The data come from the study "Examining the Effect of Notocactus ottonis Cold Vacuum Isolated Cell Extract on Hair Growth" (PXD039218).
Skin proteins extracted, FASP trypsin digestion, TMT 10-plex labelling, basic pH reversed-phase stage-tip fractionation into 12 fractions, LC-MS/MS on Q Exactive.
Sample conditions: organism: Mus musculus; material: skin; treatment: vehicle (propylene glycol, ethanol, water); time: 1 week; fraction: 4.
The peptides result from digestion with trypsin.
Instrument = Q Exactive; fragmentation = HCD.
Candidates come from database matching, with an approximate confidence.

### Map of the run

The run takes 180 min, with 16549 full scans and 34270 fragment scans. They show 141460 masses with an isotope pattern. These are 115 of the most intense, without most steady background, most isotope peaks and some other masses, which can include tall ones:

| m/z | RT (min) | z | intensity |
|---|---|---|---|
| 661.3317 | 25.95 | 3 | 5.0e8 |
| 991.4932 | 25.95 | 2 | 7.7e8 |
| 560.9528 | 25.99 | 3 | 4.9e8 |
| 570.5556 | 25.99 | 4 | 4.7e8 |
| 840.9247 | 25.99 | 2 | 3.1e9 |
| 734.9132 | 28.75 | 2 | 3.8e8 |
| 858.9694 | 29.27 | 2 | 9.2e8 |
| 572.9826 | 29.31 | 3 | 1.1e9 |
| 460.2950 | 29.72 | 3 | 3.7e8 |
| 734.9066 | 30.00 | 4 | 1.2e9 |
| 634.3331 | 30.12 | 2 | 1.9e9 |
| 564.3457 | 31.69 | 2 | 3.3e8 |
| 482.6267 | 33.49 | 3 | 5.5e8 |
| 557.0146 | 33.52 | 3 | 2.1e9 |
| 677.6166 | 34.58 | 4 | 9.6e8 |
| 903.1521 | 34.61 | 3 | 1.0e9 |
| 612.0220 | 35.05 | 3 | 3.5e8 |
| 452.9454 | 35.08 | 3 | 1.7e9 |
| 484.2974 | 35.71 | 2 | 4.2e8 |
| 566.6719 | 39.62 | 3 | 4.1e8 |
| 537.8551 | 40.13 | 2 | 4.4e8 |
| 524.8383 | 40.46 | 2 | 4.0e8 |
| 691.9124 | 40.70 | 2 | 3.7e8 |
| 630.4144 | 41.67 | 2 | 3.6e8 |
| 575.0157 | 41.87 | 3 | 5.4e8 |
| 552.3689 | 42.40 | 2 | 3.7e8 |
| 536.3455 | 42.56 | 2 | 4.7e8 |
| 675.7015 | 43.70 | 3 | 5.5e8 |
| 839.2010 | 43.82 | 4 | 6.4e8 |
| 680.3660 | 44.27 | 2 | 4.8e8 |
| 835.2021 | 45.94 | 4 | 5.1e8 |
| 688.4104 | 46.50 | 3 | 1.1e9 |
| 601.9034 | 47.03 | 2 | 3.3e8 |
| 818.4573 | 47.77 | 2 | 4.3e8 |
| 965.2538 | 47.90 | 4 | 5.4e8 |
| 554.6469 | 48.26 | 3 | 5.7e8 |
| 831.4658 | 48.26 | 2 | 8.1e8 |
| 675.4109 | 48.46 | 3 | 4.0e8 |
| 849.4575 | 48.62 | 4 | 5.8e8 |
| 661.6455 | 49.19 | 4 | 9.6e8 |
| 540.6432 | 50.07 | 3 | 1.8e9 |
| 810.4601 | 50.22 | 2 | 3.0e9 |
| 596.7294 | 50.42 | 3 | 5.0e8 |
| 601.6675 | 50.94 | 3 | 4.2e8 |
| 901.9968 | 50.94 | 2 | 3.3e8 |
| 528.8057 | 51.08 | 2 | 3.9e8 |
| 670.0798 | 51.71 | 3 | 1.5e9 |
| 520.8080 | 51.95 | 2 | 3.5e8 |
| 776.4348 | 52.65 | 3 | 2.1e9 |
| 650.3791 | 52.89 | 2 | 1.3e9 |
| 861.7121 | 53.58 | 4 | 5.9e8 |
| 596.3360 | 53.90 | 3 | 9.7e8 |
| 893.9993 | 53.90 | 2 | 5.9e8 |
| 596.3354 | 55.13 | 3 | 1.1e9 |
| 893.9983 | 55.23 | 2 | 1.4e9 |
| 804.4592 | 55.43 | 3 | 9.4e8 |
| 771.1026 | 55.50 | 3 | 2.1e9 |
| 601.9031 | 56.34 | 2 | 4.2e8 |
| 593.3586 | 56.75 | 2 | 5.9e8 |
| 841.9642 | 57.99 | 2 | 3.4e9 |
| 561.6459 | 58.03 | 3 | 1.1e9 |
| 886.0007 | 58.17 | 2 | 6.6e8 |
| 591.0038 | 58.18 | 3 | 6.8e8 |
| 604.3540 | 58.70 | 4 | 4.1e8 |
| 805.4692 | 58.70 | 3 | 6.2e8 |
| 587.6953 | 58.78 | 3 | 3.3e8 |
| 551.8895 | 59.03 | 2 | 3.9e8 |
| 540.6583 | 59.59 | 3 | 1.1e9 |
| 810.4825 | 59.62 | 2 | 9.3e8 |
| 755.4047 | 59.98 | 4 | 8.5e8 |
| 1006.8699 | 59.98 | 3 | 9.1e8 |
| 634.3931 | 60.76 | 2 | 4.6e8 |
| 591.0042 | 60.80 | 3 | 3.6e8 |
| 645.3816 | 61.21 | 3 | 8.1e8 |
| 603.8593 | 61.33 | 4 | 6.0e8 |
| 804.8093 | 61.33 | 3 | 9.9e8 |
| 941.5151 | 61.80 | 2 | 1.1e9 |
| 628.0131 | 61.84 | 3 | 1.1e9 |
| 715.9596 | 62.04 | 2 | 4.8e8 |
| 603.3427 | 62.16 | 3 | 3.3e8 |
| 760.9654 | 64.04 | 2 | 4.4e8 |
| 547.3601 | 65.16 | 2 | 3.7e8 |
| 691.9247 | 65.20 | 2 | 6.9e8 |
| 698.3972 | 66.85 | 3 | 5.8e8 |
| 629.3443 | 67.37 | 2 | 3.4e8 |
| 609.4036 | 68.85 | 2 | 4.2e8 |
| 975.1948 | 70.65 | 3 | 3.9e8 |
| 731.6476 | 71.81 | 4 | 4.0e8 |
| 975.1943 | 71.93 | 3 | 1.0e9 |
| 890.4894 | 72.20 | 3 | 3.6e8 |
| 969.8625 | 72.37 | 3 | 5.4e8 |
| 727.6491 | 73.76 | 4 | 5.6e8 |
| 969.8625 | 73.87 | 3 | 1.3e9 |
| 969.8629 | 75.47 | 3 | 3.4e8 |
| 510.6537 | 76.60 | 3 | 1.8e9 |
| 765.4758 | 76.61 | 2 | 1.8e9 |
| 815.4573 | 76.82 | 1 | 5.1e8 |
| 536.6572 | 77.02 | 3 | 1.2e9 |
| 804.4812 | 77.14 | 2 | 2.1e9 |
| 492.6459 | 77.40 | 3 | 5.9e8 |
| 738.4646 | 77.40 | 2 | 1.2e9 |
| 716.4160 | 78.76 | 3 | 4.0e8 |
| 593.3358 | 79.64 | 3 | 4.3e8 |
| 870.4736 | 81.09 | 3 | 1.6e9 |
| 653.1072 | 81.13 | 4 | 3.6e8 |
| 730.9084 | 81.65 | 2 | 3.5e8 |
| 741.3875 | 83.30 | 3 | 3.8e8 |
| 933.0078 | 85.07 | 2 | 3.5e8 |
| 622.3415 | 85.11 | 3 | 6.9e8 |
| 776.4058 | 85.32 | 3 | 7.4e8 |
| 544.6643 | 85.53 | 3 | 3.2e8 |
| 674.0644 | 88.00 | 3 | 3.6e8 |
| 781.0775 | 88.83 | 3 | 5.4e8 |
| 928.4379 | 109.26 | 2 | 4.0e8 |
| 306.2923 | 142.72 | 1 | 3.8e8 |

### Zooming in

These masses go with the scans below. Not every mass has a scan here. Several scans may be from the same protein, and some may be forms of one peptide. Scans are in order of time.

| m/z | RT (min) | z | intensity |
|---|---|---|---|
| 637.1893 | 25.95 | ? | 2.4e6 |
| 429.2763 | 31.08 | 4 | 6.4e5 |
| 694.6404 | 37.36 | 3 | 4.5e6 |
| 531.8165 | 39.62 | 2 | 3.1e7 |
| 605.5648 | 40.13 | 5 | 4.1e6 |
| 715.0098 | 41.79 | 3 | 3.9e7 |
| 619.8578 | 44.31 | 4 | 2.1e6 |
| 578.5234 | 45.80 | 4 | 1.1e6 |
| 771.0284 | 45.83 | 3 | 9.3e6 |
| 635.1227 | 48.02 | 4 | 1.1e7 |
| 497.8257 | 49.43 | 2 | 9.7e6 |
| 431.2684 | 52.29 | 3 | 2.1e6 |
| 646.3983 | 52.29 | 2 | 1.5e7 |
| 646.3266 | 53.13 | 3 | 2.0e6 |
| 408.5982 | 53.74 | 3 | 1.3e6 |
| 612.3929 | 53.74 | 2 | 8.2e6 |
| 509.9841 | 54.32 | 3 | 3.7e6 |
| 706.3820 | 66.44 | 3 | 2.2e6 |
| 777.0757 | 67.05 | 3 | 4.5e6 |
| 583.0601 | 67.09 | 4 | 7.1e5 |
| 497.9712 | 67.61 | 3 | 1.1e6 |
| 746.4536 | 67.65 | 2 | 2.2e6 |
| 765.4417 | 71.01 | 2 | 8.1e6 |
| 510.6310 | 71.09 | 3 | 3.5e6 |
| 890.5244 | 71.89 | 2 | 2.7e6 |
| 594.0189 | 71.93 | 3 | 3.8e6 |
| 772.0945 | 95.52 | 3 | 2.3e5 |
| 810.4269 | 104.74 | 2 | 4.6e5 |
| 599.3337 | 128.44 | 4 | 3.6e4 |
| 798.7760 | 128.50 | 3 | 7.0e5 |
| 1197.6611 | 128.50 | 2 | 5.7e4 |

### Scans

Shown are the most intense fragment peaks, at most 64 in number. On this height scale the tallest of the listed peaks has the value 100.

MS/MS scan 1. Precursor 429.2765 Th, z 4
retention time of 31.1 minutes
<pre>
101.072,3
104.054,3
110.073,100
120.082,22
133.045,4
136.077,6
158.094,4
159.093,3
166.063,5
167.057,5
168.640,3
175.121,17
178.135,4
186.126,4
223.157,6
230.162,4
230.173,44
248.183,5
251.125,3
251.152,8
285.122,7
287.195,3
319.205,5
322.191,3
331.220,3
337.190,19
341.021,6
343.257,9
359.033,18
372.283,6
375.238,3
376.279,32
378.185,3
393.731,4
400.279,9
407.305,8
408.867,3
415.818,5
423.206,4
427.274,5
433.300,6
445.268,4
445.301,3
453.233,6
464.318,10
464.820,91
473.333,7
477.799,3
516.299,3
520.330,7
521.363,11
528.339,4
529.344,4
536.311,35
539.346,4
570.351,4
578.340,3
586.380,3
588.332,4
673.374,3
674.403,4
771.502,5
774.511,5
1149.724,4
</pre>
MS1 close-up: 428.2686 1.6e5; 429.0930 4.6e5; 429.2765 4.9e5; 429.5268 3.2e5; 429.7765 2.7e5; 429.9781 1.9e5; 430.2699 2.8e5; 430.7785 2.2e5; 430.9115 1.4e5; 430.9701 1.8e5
First choice: (tmt)-IIK(tmt)DIHC(cam)K(tmt)
Estimated probability: 0.99
Fragment ions: imm H = 110.073, imm C(cam) = 133.045, int. IH-CO = 223.157, cleaved tag = 230.173, int. IH = 251.152, y3++ = 337.190, b1 = 343.257, y1 = 376.279, y4++ = 393.731, b3++ = 407.305, b4++ = 464.820, b5++ = 521.363, y2 = 536.311, int. IK(tmt)D = 586.380, y3 = 673.374

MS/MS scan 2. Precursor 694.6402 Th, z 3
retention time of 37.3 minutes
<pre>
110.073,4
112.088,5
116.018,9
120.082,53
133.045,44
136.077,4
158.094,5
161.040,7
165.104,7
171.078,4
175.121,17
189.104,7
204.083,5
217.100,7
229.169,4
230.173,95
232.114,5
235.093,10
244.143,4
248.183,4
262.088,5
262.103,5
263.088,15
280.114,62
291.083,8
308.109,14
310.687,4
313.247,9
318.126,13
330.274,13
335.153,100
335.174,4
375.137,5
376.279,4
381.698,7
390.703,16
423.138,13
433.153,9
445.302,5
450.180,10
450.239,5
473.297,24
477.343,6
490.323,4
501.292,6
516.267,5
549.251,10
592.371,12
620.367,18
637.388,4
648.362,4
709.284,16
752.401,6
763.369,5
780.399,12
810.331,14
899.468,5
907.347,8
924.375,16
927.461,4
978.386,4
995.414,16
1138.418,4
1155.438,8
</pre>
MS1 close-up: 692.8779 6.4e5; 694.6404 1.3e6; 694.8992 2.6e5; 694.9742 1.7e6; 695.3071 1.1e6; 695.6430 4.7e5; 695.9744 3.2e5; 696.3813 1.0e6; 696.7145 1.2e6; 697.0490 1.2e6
First choice: C(cam)FDK(tmt)FC(cam)ANTC(cam)VDC(cam)R
Estimated probability: 0.99
Fragment ions: imm R-NH3 = 112.088, imm F = 120.082, a1 = 133.045, y1-NH3 = 158.094, y1 = 175.121, cleaved tag = 230.173, int. TC(cam) = 262.088, a2 = 280.114, b2 = 308.109, y2-NH3 = 318.126, y2 = 335.153, int. C(cam)VD = 375.137, b4-H2O++ = 381.698, b4++ = 390.703, b3 = 423.138, y3-NH3 = 433.153, int. DK(tmt)-CO = 445.302, y3 = 450.180, int. DK(tmt) = 473.297, y4 = 549.251, int. FDK(tmt) = 620.367, y5 = 709.284, a4 = 752.401, b4-NH3 = 763.369, b4 = 780.399, y6 = 810.331, a5 = 899.468, y7-NH3 = 907.347, y7 = 924.375, b5 = 927.461, y8-NH3 = 978.386, y8 = 995.414, y9-NH3 = 1138.418, y9 = 1155.438

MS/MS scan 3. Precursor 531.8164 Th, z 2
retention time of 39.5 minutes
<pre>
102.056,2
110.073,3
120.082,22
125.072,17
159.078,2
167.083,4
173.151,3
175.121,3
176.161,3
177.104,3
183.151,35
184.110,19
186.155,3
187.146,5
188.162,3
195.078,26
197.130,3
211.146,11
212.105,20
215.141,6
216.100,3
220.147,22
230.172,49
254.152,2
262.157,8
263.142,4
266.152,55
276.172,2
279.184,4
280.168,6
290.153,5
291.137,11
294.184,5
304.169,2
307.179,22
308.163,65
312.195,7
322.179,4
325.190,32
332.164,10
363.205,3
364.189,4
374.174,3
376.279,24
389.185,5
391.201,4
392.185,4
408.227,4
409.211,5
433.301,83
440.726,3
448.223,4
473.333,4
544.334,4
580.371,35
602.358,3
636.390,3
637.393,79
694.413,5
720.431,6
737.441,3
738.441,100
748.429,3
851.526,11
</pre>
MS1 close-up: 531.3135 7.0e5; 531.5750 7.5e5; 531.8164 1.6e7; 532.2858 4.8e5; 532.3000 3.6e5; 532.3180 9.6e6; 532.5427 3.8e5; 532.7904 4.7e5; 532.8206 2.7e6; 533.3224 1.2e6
First choice: NPITGFGK(tmt)
Estimated probability: 0.99
Fragment ions: imm F = 120.082, int. TG = 159.078, int. PI-CO = 183.151, a2 = 184.110, int. IT-CO = 187.146, b2-NH3 = 195.078, int. IT-H2O = 197.130, int. PI = 211.146, b2 = 212.105, int. IT = 215.141, cleaved tag = 230.172, int. PIT-H2O = 294.184, b3-H2O = 307.179, b3-NH3 = 308.163, int. PIT = 312.195, b3 = 325.190, y1 = 376.279, b4-H2O = 408.227, b4-NH3 = 409.211, y2 = 433.301, y3 = 580.371, y4 = 637.393, y5-H2O = 720.431, y5 = 738.441, y6 = 851.526

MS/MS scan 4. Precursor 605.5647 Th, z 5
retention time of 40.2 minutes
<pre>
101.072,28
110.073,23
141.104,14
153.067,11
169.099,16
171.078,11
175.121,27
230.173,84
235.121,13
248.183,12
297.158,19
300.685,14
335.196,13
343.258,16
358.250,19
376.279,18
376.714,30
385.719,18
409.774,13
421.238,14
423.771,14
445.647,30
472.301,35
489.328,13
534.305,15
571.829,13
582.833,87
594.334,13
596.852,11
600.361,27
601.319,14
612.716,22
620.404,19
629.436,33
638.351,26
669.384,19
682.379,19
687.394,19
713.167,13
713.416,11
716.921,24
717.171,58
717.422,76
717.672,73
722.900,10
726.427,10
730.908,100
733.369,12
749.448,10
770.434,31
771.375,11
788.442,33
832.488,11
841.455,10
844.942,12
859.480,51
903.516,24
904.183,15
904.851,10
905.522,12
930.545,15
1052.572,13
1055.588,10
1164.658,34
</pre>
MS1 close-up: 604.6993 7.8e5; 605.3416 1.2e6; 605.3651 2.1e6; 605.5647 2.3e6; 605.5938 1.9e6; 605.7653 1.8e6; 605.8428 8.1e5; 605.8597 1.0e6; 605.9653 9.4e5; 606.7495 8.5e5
First choice: (tmt)-QK(tmt)MPEDGLSEDK(tmt)K(tmt)PFK(tmt) at M+1
Estimated probability: 0.85
Fragment ions: imm Q = 101.072, cleaved tag = 230.173, b2++ = 358.250, y1 = 376.279, b3++ = 423.771, y5+++ = 445.647, b4++ = 472.301, b6++ = 594.334, y10+++ = 612.716, y3 = 620.404, b9++ = 722.900, y13+++ = 726.427, b11++ = 844.942

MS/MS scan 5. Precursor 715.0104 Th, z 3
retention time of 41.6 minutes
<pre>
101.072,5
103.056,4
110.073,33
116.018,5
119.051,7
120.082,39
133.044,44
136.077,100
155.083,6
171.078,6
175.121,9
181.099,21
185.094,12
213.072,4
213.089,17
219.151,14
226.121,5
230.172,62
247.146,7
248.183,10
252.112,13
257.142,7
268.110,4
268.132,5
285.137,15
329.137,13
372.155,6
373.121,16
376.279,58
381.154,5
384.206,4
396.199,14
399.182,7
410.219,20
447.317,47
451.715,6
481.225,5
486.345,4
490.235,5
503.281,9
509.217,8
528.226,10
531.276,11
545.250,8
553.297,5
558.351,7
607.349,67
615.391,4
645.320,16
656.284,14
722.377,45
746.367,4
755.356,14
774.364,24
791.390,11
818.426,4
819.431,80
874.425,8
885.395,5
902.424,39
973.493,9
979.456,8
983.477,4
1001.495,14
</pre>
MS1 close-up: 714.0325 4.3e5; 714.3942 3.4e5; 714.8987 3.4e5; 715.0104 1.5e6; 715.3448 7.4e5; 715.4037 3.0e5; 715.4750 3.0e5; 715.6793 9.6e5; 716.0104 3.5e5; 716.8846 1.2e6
First choice: FVFHNEQVYC(cam)PDC(cam)AK(tmt)
Estimated probability: 0.99
Fragment ions: imm Q = 101.072, imm H = 110.073, imm F = 120.082, imm C(cam) = 133.044, imm Y = 136.077, int. PD-CO = 185.094, int. PD = 213.089, a2 = 219.151, cleaved tag = 230.172, b2 = 247.146, int. HN = 252.112, int. FH-CO = 257.142, int. FH = 285.137, int. NEQ = 372.155, int. C(cam)PD = 373.121, y1 = 376.279, int. HNE = 381.154, int. VFH = 384.206, int. FHN = 399.182, y5++ = 410.219, y2 = 447.317, b7++ = 451.715, y6-H2O++ = 481.225, y6++ = 490.235, a4 = 503.281, int. HNEQ = 509.217, int. FHNE = 528.226, b4 = 531.276, y3 = 607.349, b5 = 645.320, y4 = 722.377, a6 = 746.367, b6 = 774.364, y5 = 819.431, a7 = 874.425, b7-NH3 = 885.395, b7 = 902.424, a8 = 973.493, y6 = 979.456, b8-H2O = 983.477, b8 = 1001.495

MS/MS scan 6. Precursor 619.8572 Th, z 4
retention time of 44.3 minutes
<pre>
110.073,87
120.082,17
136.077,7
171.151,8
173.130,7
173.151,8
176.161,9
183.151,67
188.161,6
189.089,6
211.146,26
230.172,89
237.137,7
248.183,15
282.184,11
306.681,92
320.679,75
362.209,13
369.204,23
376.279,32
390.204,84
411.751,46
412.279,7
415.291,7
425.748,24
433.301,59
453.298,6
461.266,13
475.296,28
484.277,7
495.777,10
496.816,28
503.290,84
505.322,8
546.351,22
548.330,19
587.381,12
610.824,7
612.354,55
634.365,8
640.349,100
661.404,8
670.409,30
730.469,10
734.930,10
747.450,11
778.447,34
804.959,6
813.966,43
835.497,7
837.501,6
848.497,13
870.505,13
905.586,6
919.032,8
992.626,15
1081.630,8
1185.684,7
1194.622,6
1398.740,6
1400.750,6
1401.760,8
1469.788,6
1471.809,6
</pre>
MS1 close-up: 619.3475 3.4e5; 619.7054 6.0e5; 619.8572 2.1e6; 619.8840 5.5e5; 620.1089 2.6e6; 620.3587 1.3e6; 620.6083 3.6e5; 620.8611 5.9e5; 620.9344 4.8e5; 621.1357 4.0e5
First choice: (tmt)-C(cam)LHPLASETFVSK(tmt)DGK(tmt)
Estimated probability: 0.99
Fragment ions: imm H = 110.073, imm F = 120.082, int. PL-CO = 183.151, int. PL = 211.146, cleaved tag = 230.172, int. PLA = 282.184, b3++ = 320.679, a1 = 362.209, b4++ = 369.204, y1 = 376.279, b1 = 390.204, y2-H2O = 415.291, b5++ = 425.748, y2 = 433.301, y4++ = 453.298, b6++ = 461.266, a2 = 475.296, b7-H2O++ = 495.777, y5++ = 496.816, b2 = 503.290, y6++ = 546.351, y3 = 548.330, b9-H2O++ = 610.824, a3 = 612.354, b3 = 640.349, y8-H2O++ = 661.404, y8++ = 670.409, y9++ = 734.930, y10++ = 778.447, y11-H2O++ = 804.959, y11++ = 813.966, y12++ = 870.505, y4 = 905.586, y13++ = 919.032, y5 = 992.626

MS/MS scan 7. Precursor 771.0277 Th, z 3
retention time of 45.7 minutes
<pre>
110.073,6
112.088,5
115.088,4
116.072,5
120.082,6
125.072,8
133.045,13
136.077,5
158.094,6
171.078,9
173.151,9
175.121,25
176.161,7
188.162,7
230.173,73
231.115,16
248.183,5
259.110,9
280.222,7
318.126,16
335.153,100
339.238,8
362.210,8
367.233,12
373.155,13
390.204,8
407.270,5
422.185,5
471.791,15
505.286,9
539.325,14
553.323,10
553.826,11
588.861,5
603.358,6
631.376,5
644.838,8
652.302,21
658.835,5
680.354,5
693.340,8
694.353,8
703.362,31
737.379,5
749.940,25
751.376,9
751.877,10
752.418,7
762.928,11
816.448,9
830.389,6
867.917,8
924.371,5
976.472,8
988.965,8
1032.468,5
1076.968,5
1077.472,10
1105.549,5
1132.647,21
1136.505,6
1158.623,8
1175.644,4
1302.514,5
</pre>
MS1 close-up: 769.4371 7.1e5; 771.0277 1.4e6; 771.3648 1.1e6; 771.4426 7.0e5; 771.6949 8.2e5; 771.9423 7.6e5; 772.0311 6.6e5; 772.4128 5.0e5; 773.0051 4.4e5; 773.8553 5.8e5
Compared with scan 2, this peptide measures about 229.16 Da heavier. Shared peaks include scan 2's y1, y2 and y7. Shifted by that mass, divided by the ion's charge: that scan's b3 to 652.302, b4++ to 505.286.
First choice: (tmt)-C(cam)FDK(tmt)FC(cam)ANTC(cam)VDC(cam)R
Estimated probability: 0.99
Fragment ions: imm R-NH3 = 112.088, imm F = 120.082, imm C(cam) = 133.045, y1-NH3 = 158.094, y1 = 175.121, cleaved tag = 230.173, y2-NH3 = 318.126, y2 = 335.153, a1 = 362.210, b1 = 390.204, b4++ = 505.286, b3 = 652.302, b6++ = 658.835, b7++ = 694.353, b8++ = 751.376, b8++ M+1 = 751.877, y11++ = 830.389, y7 = 924.371, b12++ = 988.965, y10 = 1302.514

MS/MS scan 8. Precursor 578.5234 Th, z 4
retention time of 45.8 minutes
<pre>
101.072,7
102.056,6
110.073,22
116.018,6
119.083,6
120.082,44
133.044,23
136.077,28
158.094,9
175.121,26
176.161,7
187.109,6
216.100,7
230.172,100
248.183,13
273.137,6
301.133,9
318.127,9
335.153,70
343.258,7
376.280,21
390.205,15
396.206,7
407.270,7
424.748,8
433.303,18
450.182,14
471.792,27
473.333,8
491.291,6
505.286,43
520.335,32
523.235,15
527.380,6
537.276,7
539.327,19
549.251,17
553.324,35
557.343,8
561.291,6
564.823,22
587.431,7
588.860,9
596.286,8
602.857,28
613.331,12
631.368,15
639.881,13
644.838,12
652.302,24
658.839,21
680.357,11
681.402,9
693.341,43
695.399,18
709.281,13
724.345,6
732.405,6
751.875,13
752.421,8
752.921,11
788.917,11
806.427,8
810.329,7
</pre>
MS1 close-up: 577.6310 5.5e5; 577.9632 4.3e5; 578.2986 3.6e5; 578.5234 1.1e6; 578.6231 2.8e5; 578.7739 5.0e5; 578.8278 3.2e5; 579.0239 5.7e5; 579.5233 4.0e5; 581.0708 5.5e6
The same neutral mass as scan 7, at another charge and at about the same time. Recurring here: scan 7's b1, b3, b4++, b6++, y1 and y2.
First choice: (tmt)-C(cam)FDK(tmt)FC(cam)ANTC(cam)VDC(cam)R
Estimated probability: 0.99
Fragment ions: imm F = 120.082, imm C(cam) = 133.044, y1-NH3 = 158.094, y1 = 175.121, cleaved tag = 230.172, y2-NH3 = 318.127, y2 = 335.153, b1 = 390.205, y3 = 450.182, b4++ = 505.286, b2 = 537.276, y4 = 549.251, b3 = 652.302, b6++ = 658.839, y5 = 709.281, y6 = 810.329

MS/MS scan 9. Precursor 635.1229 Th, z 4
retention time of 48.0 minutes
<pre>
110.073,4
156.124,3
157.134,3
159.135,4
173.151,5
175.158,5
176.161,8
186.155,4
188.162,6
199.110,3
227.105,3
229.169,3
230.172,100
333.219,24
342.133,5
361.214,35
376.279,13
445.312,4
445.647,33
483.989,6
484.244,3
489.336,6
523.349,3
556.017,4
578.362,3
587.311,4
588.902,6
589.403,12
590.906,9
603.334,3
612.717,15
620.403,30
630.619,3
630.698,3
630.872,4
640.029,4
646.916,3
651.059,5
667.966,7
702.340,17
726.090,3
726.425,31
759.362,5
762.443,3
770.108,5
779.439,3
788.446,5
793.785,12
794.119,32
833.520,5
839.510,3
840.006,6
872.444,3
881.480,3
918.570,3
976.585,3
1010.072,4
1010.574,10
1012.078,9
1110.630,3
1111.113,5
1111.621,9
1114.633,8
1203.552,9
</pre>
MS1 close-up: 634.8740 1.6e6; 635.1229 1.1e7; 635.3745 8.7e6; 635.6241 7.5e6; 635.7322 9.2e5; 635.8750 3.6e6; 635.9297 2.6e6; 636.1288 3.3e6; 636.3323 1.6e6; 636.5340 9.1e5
First choice: (tmt)-MPEDGLSEDK(tmt)K(tmt)PFK(tmt)
Estimated probability: 0.99
Fragment ions: int. PE-CO = 199.110, int. PE = 227.105, cleaved tag = 230.172, a1 = 333.219, int. PED = 342.133, b1 = 361.214, y1 = 376.279, y5+++ = 445.647, y6+++ = 483.989, y4++ = 489.336, y2 = 523.349, y8+++ = 556.017, b3 = 587.311, y10+++ = 612.717, y3 = 620.403, precursor-H2O++++ = 630.619, precursor-NH3++++ = 630.872, b11+++ = 640.029, y11+++ = 651.059, y5++ = 667.966, b4 = 702.340, y13+++ = 726.425, b5 = 759.362, y8++ = 833.520, b6 = 872.444, y10++ = 918.570, b9 = 1203.552

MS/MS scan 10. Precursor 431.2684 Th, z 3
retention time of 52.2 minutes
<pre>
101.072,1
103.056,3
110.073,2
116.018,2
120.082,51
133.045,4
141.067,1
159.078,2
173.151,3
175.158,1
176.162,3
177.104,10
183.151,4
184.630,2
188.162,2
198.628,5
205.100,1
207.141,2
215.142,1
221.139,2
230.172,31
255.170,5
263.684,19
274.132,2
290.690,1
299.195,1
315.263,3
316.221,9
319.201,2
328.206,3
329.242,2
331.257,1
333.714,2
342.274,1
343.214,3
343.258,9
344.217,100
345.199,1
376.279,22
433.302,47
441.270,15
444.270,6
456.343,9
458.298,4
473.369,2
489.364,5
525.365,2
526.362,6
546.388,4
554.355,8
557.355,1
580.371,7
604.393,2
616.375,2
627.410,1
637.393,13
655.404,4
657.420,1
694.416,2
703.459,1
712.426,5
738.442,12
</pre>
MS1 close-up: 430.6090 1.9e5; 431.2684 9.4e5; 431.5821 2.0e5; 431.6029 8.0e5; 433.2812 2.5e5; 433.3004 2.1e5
Relative to scan 3, the neutral mass is about 229.17 Da heavier. Recurring here: that scan's y1, y2, y3, y4 and y5. Shifted by that mass: that scan's b2 to 441.270, b3 to 554.355.
First choice: (tmt)-NPITGFGK(tmt)
Estimated probability: 0.99
Fragment ions: imm F = 120.082, int. TG-H2O = 141.067, int. TG = 159.078, int. GF-CO = 177.104, int. GF = 205.100, int. IT = 215.142, cleaved tag = 230.172, y3++ = 290.690, a1 = 316.221, y4++ = 319.201, b1 = 344.217, y1 = 376.279, y2 = 433.302, b2 = 441.270, a3 = 526.362, b3 = 554.355, y3 = 580.371, a4 = 627.410, y4 = 637.393, b4 = 655.404, b5-H2O = 694.416, b5 = 712.426, y5 = 738.442

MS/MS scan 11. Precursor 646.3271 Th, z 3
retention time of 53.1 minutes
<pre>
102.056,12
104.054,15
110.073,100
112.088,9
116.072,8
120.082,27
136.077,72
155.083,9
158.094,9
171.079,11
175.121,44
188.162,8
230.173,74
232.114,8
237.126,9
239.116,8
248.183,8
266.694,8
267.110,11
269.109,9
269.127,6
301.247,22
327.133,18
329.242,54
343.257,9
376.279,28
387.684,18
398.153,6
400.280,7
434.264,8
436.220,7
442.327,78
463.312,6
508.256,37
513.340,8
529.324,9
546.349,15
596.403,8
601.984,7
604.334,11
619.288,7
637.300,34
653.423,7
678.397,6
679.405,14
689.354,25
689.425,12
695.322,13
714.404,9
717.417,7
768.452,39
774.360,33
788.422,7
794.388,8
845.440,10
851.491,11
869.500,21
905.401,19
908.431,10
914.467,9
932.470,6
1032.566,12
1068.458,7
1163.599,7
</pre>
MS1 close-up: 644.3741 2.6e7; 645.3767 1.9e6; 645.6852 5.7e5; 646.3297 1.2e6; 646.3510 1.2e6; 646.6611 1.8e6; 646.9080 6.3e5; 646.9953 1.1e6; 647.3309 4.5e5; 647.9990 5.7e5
First choice: (tmt)-VLPGGDTYMHEGFER
Estimated probability: 0.99
Fragment ions: imm E = 102.056, imm M = 104.054, imm H = 110.073, imm R-NH3 = 112.088, imm F = 120.082, imm Y = 136.077, int. PG = 155.083, y1-NH3 = 158.094, y1 = 175.121, cleaved tag = 230.173, int. HE-CO = 239.116, int. HE = 267.110, int. MH = 269.109, a1 = 301.247, int. PGGD = 327.133, b1 = 329.242, y6++ = 387.684, int. MHE = 398.153, b2 = 442.327, y4 = 508.256, b4 = 596.403, y5-H2O = 619.288, y5 = 637.300, b5 = 653.423, b6 = 768.452, y6 = 774.360, b7-H2O = 851.491, b7 = 869.500, y7 = 905.401, b8 = 1032.566, y8 = 1068.458, b9 = 1163.599
Probable co-eluting peptide: (tmt)-LC(cam)EGVGSVNVC(cam)VSSSR [z=3] - y4 = 436.220, b4 = 689.354, y6 = 695.322, b5 = 788.422, y7 = 794.388, y8 = 908.431

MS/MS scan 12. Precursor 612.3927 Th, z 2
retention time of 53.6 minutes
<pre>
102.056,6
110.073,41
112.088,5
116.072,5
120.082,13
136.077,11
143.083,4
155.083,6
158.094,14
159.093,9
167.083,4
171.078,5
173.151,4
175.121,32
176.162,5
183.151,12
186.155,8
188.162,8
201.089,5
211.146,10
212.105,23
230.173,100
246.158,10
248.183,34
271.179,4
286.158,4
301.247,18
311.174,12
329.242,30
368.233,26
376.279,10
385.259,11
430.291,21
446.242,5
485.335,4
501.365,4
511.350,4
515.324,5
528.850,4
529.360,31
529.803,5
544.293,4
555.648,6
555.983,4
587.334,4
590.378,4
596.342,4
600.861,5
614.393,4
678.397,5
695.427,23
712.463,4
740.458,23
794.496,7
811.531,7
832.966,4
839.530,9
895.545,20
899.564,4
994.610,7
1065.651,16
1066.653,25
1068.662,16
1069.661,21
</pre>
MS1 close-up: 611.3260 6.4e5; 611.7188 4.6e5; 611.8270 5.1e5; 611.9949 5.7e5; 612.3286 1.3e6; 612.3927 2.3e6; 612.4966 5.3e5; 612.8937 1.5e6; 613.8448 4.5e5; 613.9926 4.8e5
First choice: (tmt)-VTVPNVPIR
Estimated probability: 0.99
Fragment ions: imm R-NH3 = 112.088, y1-NH3 = 158.094, y1 = 175.121, cleaved tag = 230.173, y2-NH3 = 271.179, a1 = 301.247, int. VPN = 311.174, b1 = 329.242, y3-NH3 = 368.233, y3 = 385.259, b2 = 430.291, a3 = 501.365, b3-H2O = 511.350, b3 = 529.360, y6-NH3 = 678.397, y6 = 695.427, a5 = 712.463, b5 = 740.458, y7 = 794.496, a6 = 811.531, b6 = 839.530, y8 = 895.545

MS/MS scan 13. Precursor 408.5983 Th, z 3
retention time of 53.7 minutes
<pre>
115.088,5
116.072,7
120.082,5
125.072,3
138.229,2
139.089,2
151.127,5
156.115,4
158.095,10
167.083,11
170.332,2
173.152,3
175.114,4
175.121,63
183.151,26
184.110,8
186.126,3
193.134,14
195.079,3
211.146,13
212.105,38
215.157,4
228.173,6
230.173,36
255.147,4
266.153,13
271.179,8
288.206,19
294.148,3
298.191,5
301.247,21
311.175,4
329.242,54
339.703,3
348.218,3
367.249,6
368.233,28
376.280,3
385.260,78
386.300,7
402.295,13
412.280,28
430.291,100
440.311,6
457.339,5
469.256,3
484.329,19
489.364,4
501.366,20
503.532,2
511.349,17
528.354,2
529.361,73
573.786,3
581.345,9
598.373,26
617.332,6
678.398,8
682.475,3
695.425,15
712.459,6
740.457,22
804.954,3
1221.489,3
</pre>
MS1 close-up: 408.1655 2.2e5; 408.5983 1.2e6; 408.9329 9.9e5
Same neutral mass as scan 12, at another charge and at about the same time. The peaks in common include that scan's b1, b2, b3, b5, y1, y3 and y6.
First choice: (tmt)-VTVPNVPIR
Estimated probability: 0.99
Fragment ions: y1-NH3 = 158.095, y1 = 175.121, int. PI-CO = 183.151, int. PN-CO = 184.110, y3++ = 193.134, int. PI = 211.146, int. PN = 212.105, cleaved tag = 230.173, y2-NH3 = 271.179, y2 = 288.206, a1 = 301.247, int. VPN = 311.175, b1 = 329.242, y6-NH3++ = 339.703, y6++ = 348.218, y3-H2O = 367.249, y3-NH3 = 368.233, y3 = 385.260, a2 = 402.295, b2-H2O = 412.280, b2 = 430.291, y4 = 484.329, a3 = 501.366, b3-H2O = 511.349, b3 = 529.361, y5-NH3 = 581.345, y5 = 598.373, y6-NH3 = 678.398, y6 = 695.425, a5 = 712.459, b5 = 740.457

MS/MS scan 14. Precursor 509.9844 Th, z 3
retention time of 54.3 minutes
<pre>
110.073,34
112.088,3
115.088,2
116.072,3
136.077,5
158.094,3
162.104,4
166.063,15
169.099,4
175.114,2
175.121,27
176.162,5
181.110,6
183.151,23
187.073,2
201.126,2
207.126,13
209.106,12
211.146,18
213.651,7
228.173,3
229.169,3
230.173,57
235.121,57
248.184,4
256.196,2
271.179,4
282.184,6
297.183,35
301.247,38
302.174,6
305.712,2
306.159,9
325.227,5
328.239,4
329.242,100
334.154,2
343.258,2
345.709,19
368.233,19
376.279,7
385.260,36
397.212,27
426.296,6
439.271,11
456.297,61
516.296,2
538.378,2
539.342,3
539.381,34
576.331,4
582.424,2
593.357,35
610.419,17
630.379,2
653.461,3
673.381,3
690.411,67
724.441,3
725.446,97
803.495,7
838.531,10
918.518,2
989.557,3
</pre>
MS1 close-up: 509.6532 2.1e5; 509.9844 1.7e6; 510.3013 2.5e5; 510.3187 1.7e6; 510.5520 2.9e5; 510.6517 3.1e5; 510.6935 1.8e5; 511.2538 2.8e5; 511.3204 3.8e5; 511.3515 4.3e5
First choice: (tmt)-VPLADIPHAPIR
Estimated probability: 0.99
Fragment ions: imm H = 110.073, imm R-NH3 = 112.088, y1-NH3 = 158.094, int. AP = 169.099, y1 = 175.121, int. HA-CO = 181.110, int. PL-CO = 183.151, int. AD = 187.073, int. PH-CO = 207.126, int. HA = 209.106, int. PL = 211.146, cleaved tag = 230.173, int. PH = 235.121, y2-NH3 = 271.179, int. PLA = 282.184, y5++ = 297.183, a1 = 301.247, int. PHA = 306.159, b1 = 329.242, y6++ = 345.709, y3-NH3 = 368.233, y3 = 385.260, int. PLAD = 397.212, b2 = 426.296, y4-NH3 = 439.271, y4 = 456.297, int. PHAPI = 516.296, b3 = 539.381, y5-NH3 = 576.331, a4 = 582.424, y5 = 593.357, b4 = 610.419, y6-NH3 = 673.381, y6 = 690.411, b5 = 725.446, y7 = 803.495, b6 = 838.531, y8 = 918.518, y9 = 989.557

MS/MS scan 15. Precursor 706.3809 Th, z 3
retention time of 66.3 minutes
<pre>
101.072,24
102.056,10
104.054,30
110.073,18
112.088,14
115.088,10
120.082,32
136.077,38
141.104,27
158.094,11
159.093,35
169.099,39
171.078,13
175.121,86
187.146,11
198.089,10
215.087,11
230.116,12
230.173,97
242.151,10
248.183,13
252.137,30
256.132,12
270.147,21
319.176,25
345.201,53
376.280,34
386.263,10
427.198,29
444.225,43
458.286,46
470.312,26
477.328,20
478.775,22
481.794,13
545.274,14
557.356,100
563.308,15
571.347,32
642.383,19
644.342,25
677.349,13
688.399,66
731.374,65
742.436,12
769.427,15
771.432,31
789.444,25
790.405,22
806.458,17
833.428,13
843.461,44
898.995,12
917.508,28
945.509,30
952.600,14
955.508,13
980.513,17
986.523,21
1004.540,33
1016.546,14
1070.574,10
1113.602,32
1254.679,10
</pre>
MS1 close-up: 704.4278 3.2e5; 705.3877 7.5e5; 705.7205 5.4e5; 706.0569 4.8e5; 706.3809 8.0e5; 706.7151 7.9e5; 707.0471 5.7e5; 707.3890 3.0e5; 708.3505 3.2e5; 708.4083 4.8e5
First choice: (tmt)-DIVMTQSPATLSVTPGDR
Estimated probability: 0.99
Fragment ions: imm Q = 101.072, imm M = 104.054, imm R-NH3 = 112.088, int. PA-CO = 141.104, y1-NH3 = 158.094, int. PA = 169.099, y1 = 175.121, int. TQ = 230.116, cleaved tag = 230.173, int. PAT-H2O = 252.137, int. SPA = 256.132, int. PAT = 270.147, b1 = 345.201, y4-NH3 = 427.198, y4 = 444.225, b2 = 458.286, y5 = 545.274, b3 = 557.356, y6 = 644.342, b4 = 688.399, y7 = 731.374, b5-H2O = 771.432, b5 = 789.444, b6 = 917.508, y9 = 945.509, b7-H2O = 986.523, b7 = 1004.540, y10 = 1016.546, y11 = 1113.602

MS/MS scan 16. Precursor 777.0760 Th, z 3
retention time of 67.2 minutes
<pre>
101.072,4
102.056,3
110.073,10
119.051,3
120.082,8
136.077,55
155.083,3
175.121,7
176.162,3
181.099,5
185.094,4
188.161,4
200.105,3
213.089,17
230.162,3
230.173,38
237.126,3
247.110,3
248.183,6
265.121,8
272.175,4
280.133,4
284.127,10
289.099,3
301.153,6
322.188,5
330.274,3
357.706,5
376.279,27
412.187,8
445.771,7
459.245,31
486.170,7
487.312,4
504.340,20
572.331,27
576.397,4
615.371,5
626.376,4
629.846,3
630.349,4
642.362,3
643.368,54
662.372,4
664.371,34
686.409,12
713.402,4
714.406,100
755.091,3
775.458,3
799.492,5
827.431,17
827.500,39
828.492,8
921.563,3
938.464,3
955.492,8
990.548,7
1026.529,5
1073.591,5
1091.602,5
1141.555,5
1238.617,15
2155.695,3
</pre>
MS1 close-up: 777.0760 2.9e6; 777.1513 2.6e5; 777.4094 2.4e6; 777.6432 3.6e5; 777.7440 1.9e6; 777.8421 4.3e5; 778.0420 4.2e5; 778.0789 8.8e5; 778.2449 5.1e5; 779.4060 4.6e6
First choice: (tmt)-GGDLAAIYTPDAQYC(cam)QK(tmt)
Estimated probability: 0.99
Fragment ions: imm Q = 101.072, imm Y = 136.077, int. PD-CO = 185.094, int. AQ = 200.105, int. PD = 213.089, cleaved tag = 230.173, int. YT-CO = 237.126, int. YT-H2O = 247.110, int. YT = 265.121, int. PDA = 284.127, int. C(cam)Q = 289.099, y1 = 376.279, int. PDAQ = 412.187, b3 = 459.245, y2-NH3 = 487.312, y2 = 504.340, b4 = 572.331, a5 = 615.371, b5 = 643.368, y3 = 664.371, a6 = 686.409, b6 = 714.406, y4 = 827.431, y5-NH3 = 938.464, y5 = 955.492, b8 = 990.548, y6 = 1026.529, b9-H2O = 1073.591, b9 = 1091.602, y7 = 1141.555, y8 = 1238.617

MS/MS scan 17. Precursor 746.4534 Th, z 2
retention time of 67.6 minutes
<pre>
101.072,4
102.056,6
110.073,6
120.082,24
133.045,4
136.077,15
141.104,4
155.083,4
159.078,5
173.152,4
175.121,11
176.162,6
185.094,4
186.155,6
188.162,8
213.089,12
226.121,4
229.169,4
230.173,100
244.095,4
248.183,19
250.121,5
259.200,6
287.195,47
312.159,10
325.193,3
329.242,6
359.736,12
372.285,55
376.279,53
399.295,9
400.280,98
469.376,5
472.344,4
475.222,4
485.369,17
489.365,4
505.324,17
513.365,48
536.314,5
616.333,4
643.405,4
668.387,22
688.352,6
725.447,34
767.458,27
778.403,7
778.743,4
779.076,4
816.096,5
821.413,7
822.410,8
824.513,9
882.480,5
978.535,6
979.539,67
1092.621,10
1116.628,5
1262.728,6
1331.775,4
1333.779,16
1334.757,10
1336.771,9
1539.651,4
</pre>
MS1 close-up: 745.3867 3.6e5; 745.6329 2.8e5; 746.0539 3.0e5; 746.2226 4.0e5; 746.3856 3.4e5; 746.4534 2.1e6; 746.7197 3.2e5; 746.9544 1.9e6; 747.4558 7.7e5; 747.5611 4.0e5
First choice: (tmt)-GIIPDVYEK(tmt)
Estimated probability: 0.99
Fragment ions: imm E = 102.056, imm Y = 136.077, int. PD-CO = 185.094, int. PD = 213.089, cleaved tag = 230.173, a1 = 259.200, b1 = 287.195, int. PDV = 312.159, a2 = 372.285, y1 = 376.279, b2 = 400.280, int. PDVY = 475.222, a3 = 485.369, y2 = 505.324, b3 = 513.365, y3 = 668.387, b5 = 725.447, y4 = 767.458, b6 = 824.513, y5 = 882.480, y6 = 979.539, y7 = 1092.621, b8 = 1116.628

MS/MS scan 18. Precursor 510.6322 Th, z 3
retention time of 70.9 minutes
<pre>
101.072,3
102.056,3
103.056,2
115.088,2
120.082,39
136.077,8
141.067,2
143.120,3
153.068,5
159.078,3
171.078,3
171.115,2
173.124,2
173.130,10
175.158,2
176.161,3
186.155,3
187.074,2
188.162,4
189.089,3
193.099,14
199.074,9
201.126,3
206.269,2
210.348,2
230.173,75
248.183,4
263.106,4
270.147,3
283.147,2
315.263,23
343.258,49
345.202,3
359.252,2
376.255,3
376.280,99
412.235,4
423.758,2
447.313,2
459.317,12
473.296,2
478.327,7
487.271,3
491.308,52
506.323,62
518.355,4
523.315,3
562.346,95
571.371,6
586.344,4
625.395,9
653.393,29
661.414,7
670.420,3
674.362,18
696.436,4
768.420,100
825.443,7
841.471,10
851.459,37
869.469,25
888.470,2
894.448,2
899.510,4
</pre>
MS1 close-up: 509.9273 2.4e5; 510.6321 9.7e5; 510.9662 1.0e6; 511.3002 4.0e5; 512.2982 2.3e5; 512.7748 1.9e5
First choice: (tmt)-LYFDTVADK(tmt)
Estimated probability: 0.99
Fragment ions: imm F = 120.082, imm Y = 136.077, int. VA-CO = 143.120, int. AD-CO = 159.078, int. VA = 171.115, int. TV-CO = 173.130, int. AD = 187.074, int. TV = 201.126, cleaved tag = 230.173, int. FD = 263.106, a1 = 315.263, b1 = 343.258, y1-NH3 = 359.252, y1 = 376.280, y2-H2O = 473.296, a2 = 478.327, y2 = 491.308, b2 = 506.323, y3 = 562.346, a3 = 625.395, b3 = 653.393, y4 = 661.414, b4 = 768.420, a5 = 841.471, b5-H2O = 851.459, b5 = 869.469

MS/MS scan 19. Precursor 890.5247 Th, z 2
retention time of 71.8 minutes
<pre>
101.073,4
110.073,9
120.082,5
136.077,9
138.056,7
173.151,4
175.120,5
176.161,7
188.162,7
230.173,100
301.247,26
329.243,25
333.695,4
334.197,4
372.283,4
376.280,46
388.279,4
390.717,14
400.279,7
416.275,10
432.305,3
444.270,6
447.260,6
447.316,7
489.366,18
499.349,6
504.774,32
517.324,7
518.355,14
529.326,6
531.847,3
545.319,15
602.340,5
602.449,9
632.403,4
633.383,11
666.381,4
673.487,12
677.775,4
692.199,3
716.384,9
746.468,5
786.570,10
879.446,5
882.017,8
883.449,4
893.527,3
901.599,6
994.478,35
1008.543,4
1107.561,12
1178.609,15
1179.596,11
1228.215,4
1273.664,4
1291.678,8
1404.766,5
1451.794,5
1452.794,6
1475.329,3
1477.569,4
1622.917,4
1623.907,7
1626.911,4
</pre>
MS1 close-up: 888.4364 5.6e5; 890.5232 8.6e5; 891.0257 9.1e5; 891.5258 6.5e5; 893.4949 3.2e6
First choice: (tmt)-VSEGNYDIALIK(tmt)
Estimated probability: 0.99
Fragment ions: imm Y = 136.077, cleaved tag = 230.173, a1 = 301.247, b1 = 329.243, y1 = 376.280, a2 = 388.279, b2 = 416.275, y2 = 489.366, a3 = 517.324, b3 = 545.319, b4 = 602.340, y3 = 602.449, y4 = 673.487, b5 = 716.384, y5 = 786.570, b6 = 879.446, precursor-NH3++ = 882.017, y6 = 901.599, b7 = 994.478, b8 = 1107.561, b9 = 1178.609, b10-H2O = 1273.664, b10 = 1291.678, b11 = 1404.766, y11 = 1451.794, y11 M+1 = 1452.794

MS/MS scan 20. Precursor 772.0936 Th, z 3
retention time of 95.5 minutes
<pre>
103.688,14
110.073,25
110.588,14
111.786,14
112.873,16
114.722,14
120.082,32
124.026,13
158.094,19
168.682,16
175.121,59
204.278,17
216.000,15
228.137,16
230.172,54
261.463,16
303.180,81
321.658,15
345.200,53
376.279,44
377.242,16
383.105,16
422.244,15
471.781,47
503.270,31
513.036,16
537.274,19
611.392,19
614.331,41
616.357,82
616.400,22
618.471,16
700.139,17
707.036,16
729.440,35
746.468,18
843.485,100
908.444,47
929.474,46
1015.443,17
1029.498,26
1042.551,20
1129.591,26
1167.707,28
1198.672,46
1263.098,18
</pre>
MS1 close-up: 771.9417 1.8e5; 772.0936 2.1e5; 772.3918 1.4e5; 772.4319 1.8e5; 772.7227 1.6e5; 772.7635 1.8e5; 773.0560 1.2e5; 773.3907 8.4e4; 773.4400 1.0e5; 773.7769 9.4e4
First choice: (tmt)-DGTILNVAATSISDLPVDQR
Estimated probability: 0.99
Fragment ions: y1-NH3 = 158.094, y1 = 175.121, int. LN = 228.137, cleaved tag = 230.172, y2 = 303.180, b1 = 345.200, b3 = 503.270, y5 = 614.331, b4 = 616.357, b5 = 729.440, b6 = 843.485, y8 = 929.474, y9 = 1042.551, y10 = 1129.591

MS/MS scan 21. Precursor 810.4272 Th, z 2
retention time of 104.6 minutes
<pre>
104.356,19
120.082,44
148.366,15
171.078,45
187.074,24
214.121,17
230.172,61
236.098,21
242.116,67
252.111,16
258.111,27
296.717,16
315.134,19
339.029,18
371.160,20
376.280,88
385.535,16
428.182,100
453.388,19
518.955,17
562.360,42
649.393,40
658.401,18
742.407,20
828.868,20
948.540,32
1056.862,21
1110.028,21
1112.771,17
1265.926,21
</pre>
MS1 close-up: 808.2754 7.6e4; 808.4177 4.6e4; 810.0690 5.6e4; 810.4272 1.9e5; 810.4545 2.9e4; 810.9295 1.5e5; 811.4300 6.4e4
First choice: (ac)-AGAEGLMAEVSWK(tmt)
Estimated probability: 0.99
Fragment ions: b2 = 171.078, int. EG = 187.074, a3 = 214.121, cleaved tag = 230.172, b3 = 242.116, int. GAE = 258.111, int. GAEG = 315.134, b4 = 371.160, y1 = 376.280, b5 = 428.182, y2 = 562.360, y3 = 649.393, y6 = 948.540

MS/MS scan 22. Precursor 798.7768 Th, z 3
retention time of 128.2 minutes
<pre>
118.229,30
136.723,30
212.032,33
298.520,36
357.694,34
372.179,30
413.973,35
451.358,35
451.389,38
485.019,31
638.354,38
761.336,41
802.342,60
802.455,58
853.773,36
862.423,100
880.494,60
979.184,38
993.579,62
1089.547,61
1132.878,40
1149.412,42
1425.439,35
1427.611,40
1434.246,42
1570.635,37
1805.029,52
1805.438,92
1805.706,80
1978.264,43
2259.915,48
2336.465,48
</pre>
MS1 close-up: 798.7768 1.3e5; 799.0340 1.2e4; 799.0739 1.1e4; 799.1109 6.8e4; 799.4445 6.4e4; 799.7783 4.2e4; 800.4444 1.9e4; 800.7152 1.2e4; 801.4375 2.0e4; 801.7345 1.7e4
First choice: (tmt)-MISEGDIGGIAQITSSLFLGR
Estimated probability: 0.60
Fragment ions: b6 = 862.423, y8 = 880.494, y9 = 993.579, b9 = 1089.547

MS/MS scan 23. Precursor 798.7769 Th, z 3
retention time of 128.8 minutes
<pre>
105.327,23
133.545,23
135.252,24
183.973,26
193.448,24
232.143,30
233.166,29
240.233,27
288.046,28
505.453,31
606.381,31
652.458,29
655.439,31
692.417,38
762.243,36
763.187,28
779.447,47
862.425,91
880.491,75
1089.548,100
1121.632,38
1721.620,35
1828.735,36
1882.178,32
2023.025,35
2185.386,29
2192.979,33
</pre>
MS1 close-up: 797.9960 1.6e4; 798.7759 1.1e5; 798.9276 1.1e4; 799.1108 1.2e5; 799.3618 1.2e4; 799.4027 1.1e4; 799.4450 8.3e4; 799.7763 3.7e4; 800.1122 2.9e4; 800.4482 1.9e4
First choice: (tmt)-MISEGDIGGIAQITSSLFLGR
Estimated probability: 0.90
Fragment ions: y2 = 232.143, y6 = 692.417, y7 = 779.447, b6 = 862.425, y8 = 880.491, b9 = 1089.548, y10 = 1121.632

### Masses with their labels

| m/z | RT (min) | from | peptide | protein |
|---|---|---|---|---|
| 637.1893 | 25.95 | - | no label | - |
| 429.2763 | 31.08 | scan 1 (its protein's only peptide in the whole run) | (tmt)-IIK(tmt)DIHC(cam)K(tmt) | Cav3 (rests on one peptide) |
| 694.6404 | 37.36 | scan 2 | C(cam)FDK(tmt)FC(cam)ANTC(cam)VDC(cam)R | Fhl1 |
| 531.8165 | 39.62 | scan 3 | NPITGFGK(tmt) | Fhl1 |
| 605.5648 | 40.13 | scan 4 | (tmt)-QK(tmt)MPEDGLSEDK(tmt)K(tmt)PFK(tmt) at M+1 | Cald1 |
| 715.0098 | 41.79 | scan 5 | FVFHNEQVYC(cam)PDC(cam)AK(tmt) | Fhl1 |
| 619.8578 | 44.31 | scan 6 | (tmt)-C(cam)LHPLASETFVSK(tmt)DGK(tmt) | Fhl1 |
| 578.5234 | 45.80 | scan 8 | (tmt)-C(cam)FDK(tmt)FC(cam)ANTC(cam)VDC(cam)R | Fhl1 |
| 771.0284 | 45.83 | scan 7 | (tmt)-C(cam)FDK(tmt)FC(cam)ANTC(cam)VDC(cam)R | Fhl1 |
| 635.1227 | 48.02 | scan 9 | (tmt)-MPEDGLSEDK(tmt)K(tmt)PFK(tmt) | Cald1 |
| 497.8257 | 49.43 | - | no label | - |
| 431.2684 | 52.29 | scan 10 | (tmt)-NPITGFGK(tmt) | Fhl1 |
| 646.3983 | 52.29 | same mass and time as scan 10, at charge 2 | (tmt)-NPITGFGK(tmt) | Fhl1 |
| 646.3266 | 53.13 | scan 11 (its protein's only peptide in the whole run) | (tmt)-VLPGGDTYMHEGFER | Antxr1 (rests on one peptide) |
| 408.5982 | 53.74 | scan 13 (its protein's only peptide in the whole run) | (tmt)-VTVPNVPIR | Adipoq (rests on one peptide) |
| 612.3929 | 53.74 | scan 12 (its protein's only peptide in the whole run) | (tmt)-VTVPNVPIR | Adipoq (rests on one peptide) |
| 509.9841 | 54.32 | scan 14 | (tmt)-VPLADIPHAPIR | Dusp14 |
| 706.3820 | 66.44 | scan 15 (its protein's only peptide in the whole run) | (tmt)-DIVMTQSPATLSVTPGDR | B2 12-1 anti-human butyrylcholinesterase (BChE) light chain variable region (A0A0M4KPD8) (rests on one peptide) |
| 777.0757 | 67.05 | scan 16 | (tmt)-GGDLAAIYTPDAQYC(cam)QK(tmt) | Klkb1 |
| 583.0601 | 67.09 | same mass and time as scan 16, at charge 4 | (tmt)-GGDLAAIYTPDAQYC(cam)QK(tmt) | Klkb1 |
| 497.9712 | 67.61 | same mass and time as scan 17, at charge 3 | (tmt)-GIIPDVYEK(tmt) | Dusp14 |
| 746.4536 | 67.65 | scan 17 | (tmt)-GIIPDVYEK(tmt) | Dusp14 |
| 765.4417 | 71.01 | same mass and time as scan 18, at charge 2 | (tmt)-LYFDTVADK(tmt) | Dusp14 |
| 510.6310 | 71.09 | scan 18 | (tmt)-LYFDTVADK(tmt) | Dusp14 |
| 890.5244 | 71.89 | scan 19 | (tmt)-VSEGNYDIALIK(tmt) | Klkb1 |
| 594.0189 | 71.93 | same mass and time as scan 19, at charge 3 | (tmt)-VSEGNYDIALIK(tmt) | Klkb1 |
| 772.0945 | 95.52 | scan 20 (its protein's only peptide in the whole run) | (tmt)-DGTILNVAATSISDLPVDQR | Alox15 (rests on one peptide) |
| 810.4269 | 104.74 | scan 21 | (ac)-AGAEGLMAEVSWK(tmt) | Phkb |
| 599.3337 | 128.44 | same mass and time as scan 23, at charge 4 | (tmt)-MISEGDIGGIAQITSSLFLGR | Dusp14 |
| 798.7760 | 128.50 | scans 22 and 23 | (tmt)-MISEGDIGGIAQITSSLFLGR | Dusp14 |
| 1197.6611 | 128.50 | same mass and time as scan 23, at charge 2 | (tmt)-MISEGDIGGIAQITSSLFLGR | Dusp14 |

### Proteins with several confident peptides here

- Scans 2, 3, 5, 6, 7, 8 and 10: 4 peptides of Four and a half LIM domains protein 1 (Fhl1, P97447, Mus musculus). These scans cover residues 31-44, 71-86, 226-233 and 264-278 of its 280 residues.
- Scans 4 and 9: 2 peptides of Caldesmon 1 (Cald1, E9QA15, Mus musculus). These scans cover residues 596-611 of its 768 residues.
- Scans 14, 17, 18 and 23: 4 peptides of Dual specificity protein phosphatase 14 (Dusp14, Q9JLY7, Mus musculus). These scans cover residues 18-38, 76-96 and 179-187 of its 198 residues. Scan 22 may belong here too.
- Scans 16 and 19: 2 peptides of Plasma kallikrein (Klkb1, P26262, Mus musculus). These scans cover residues 33-49 and 477-488 of its 638 residues.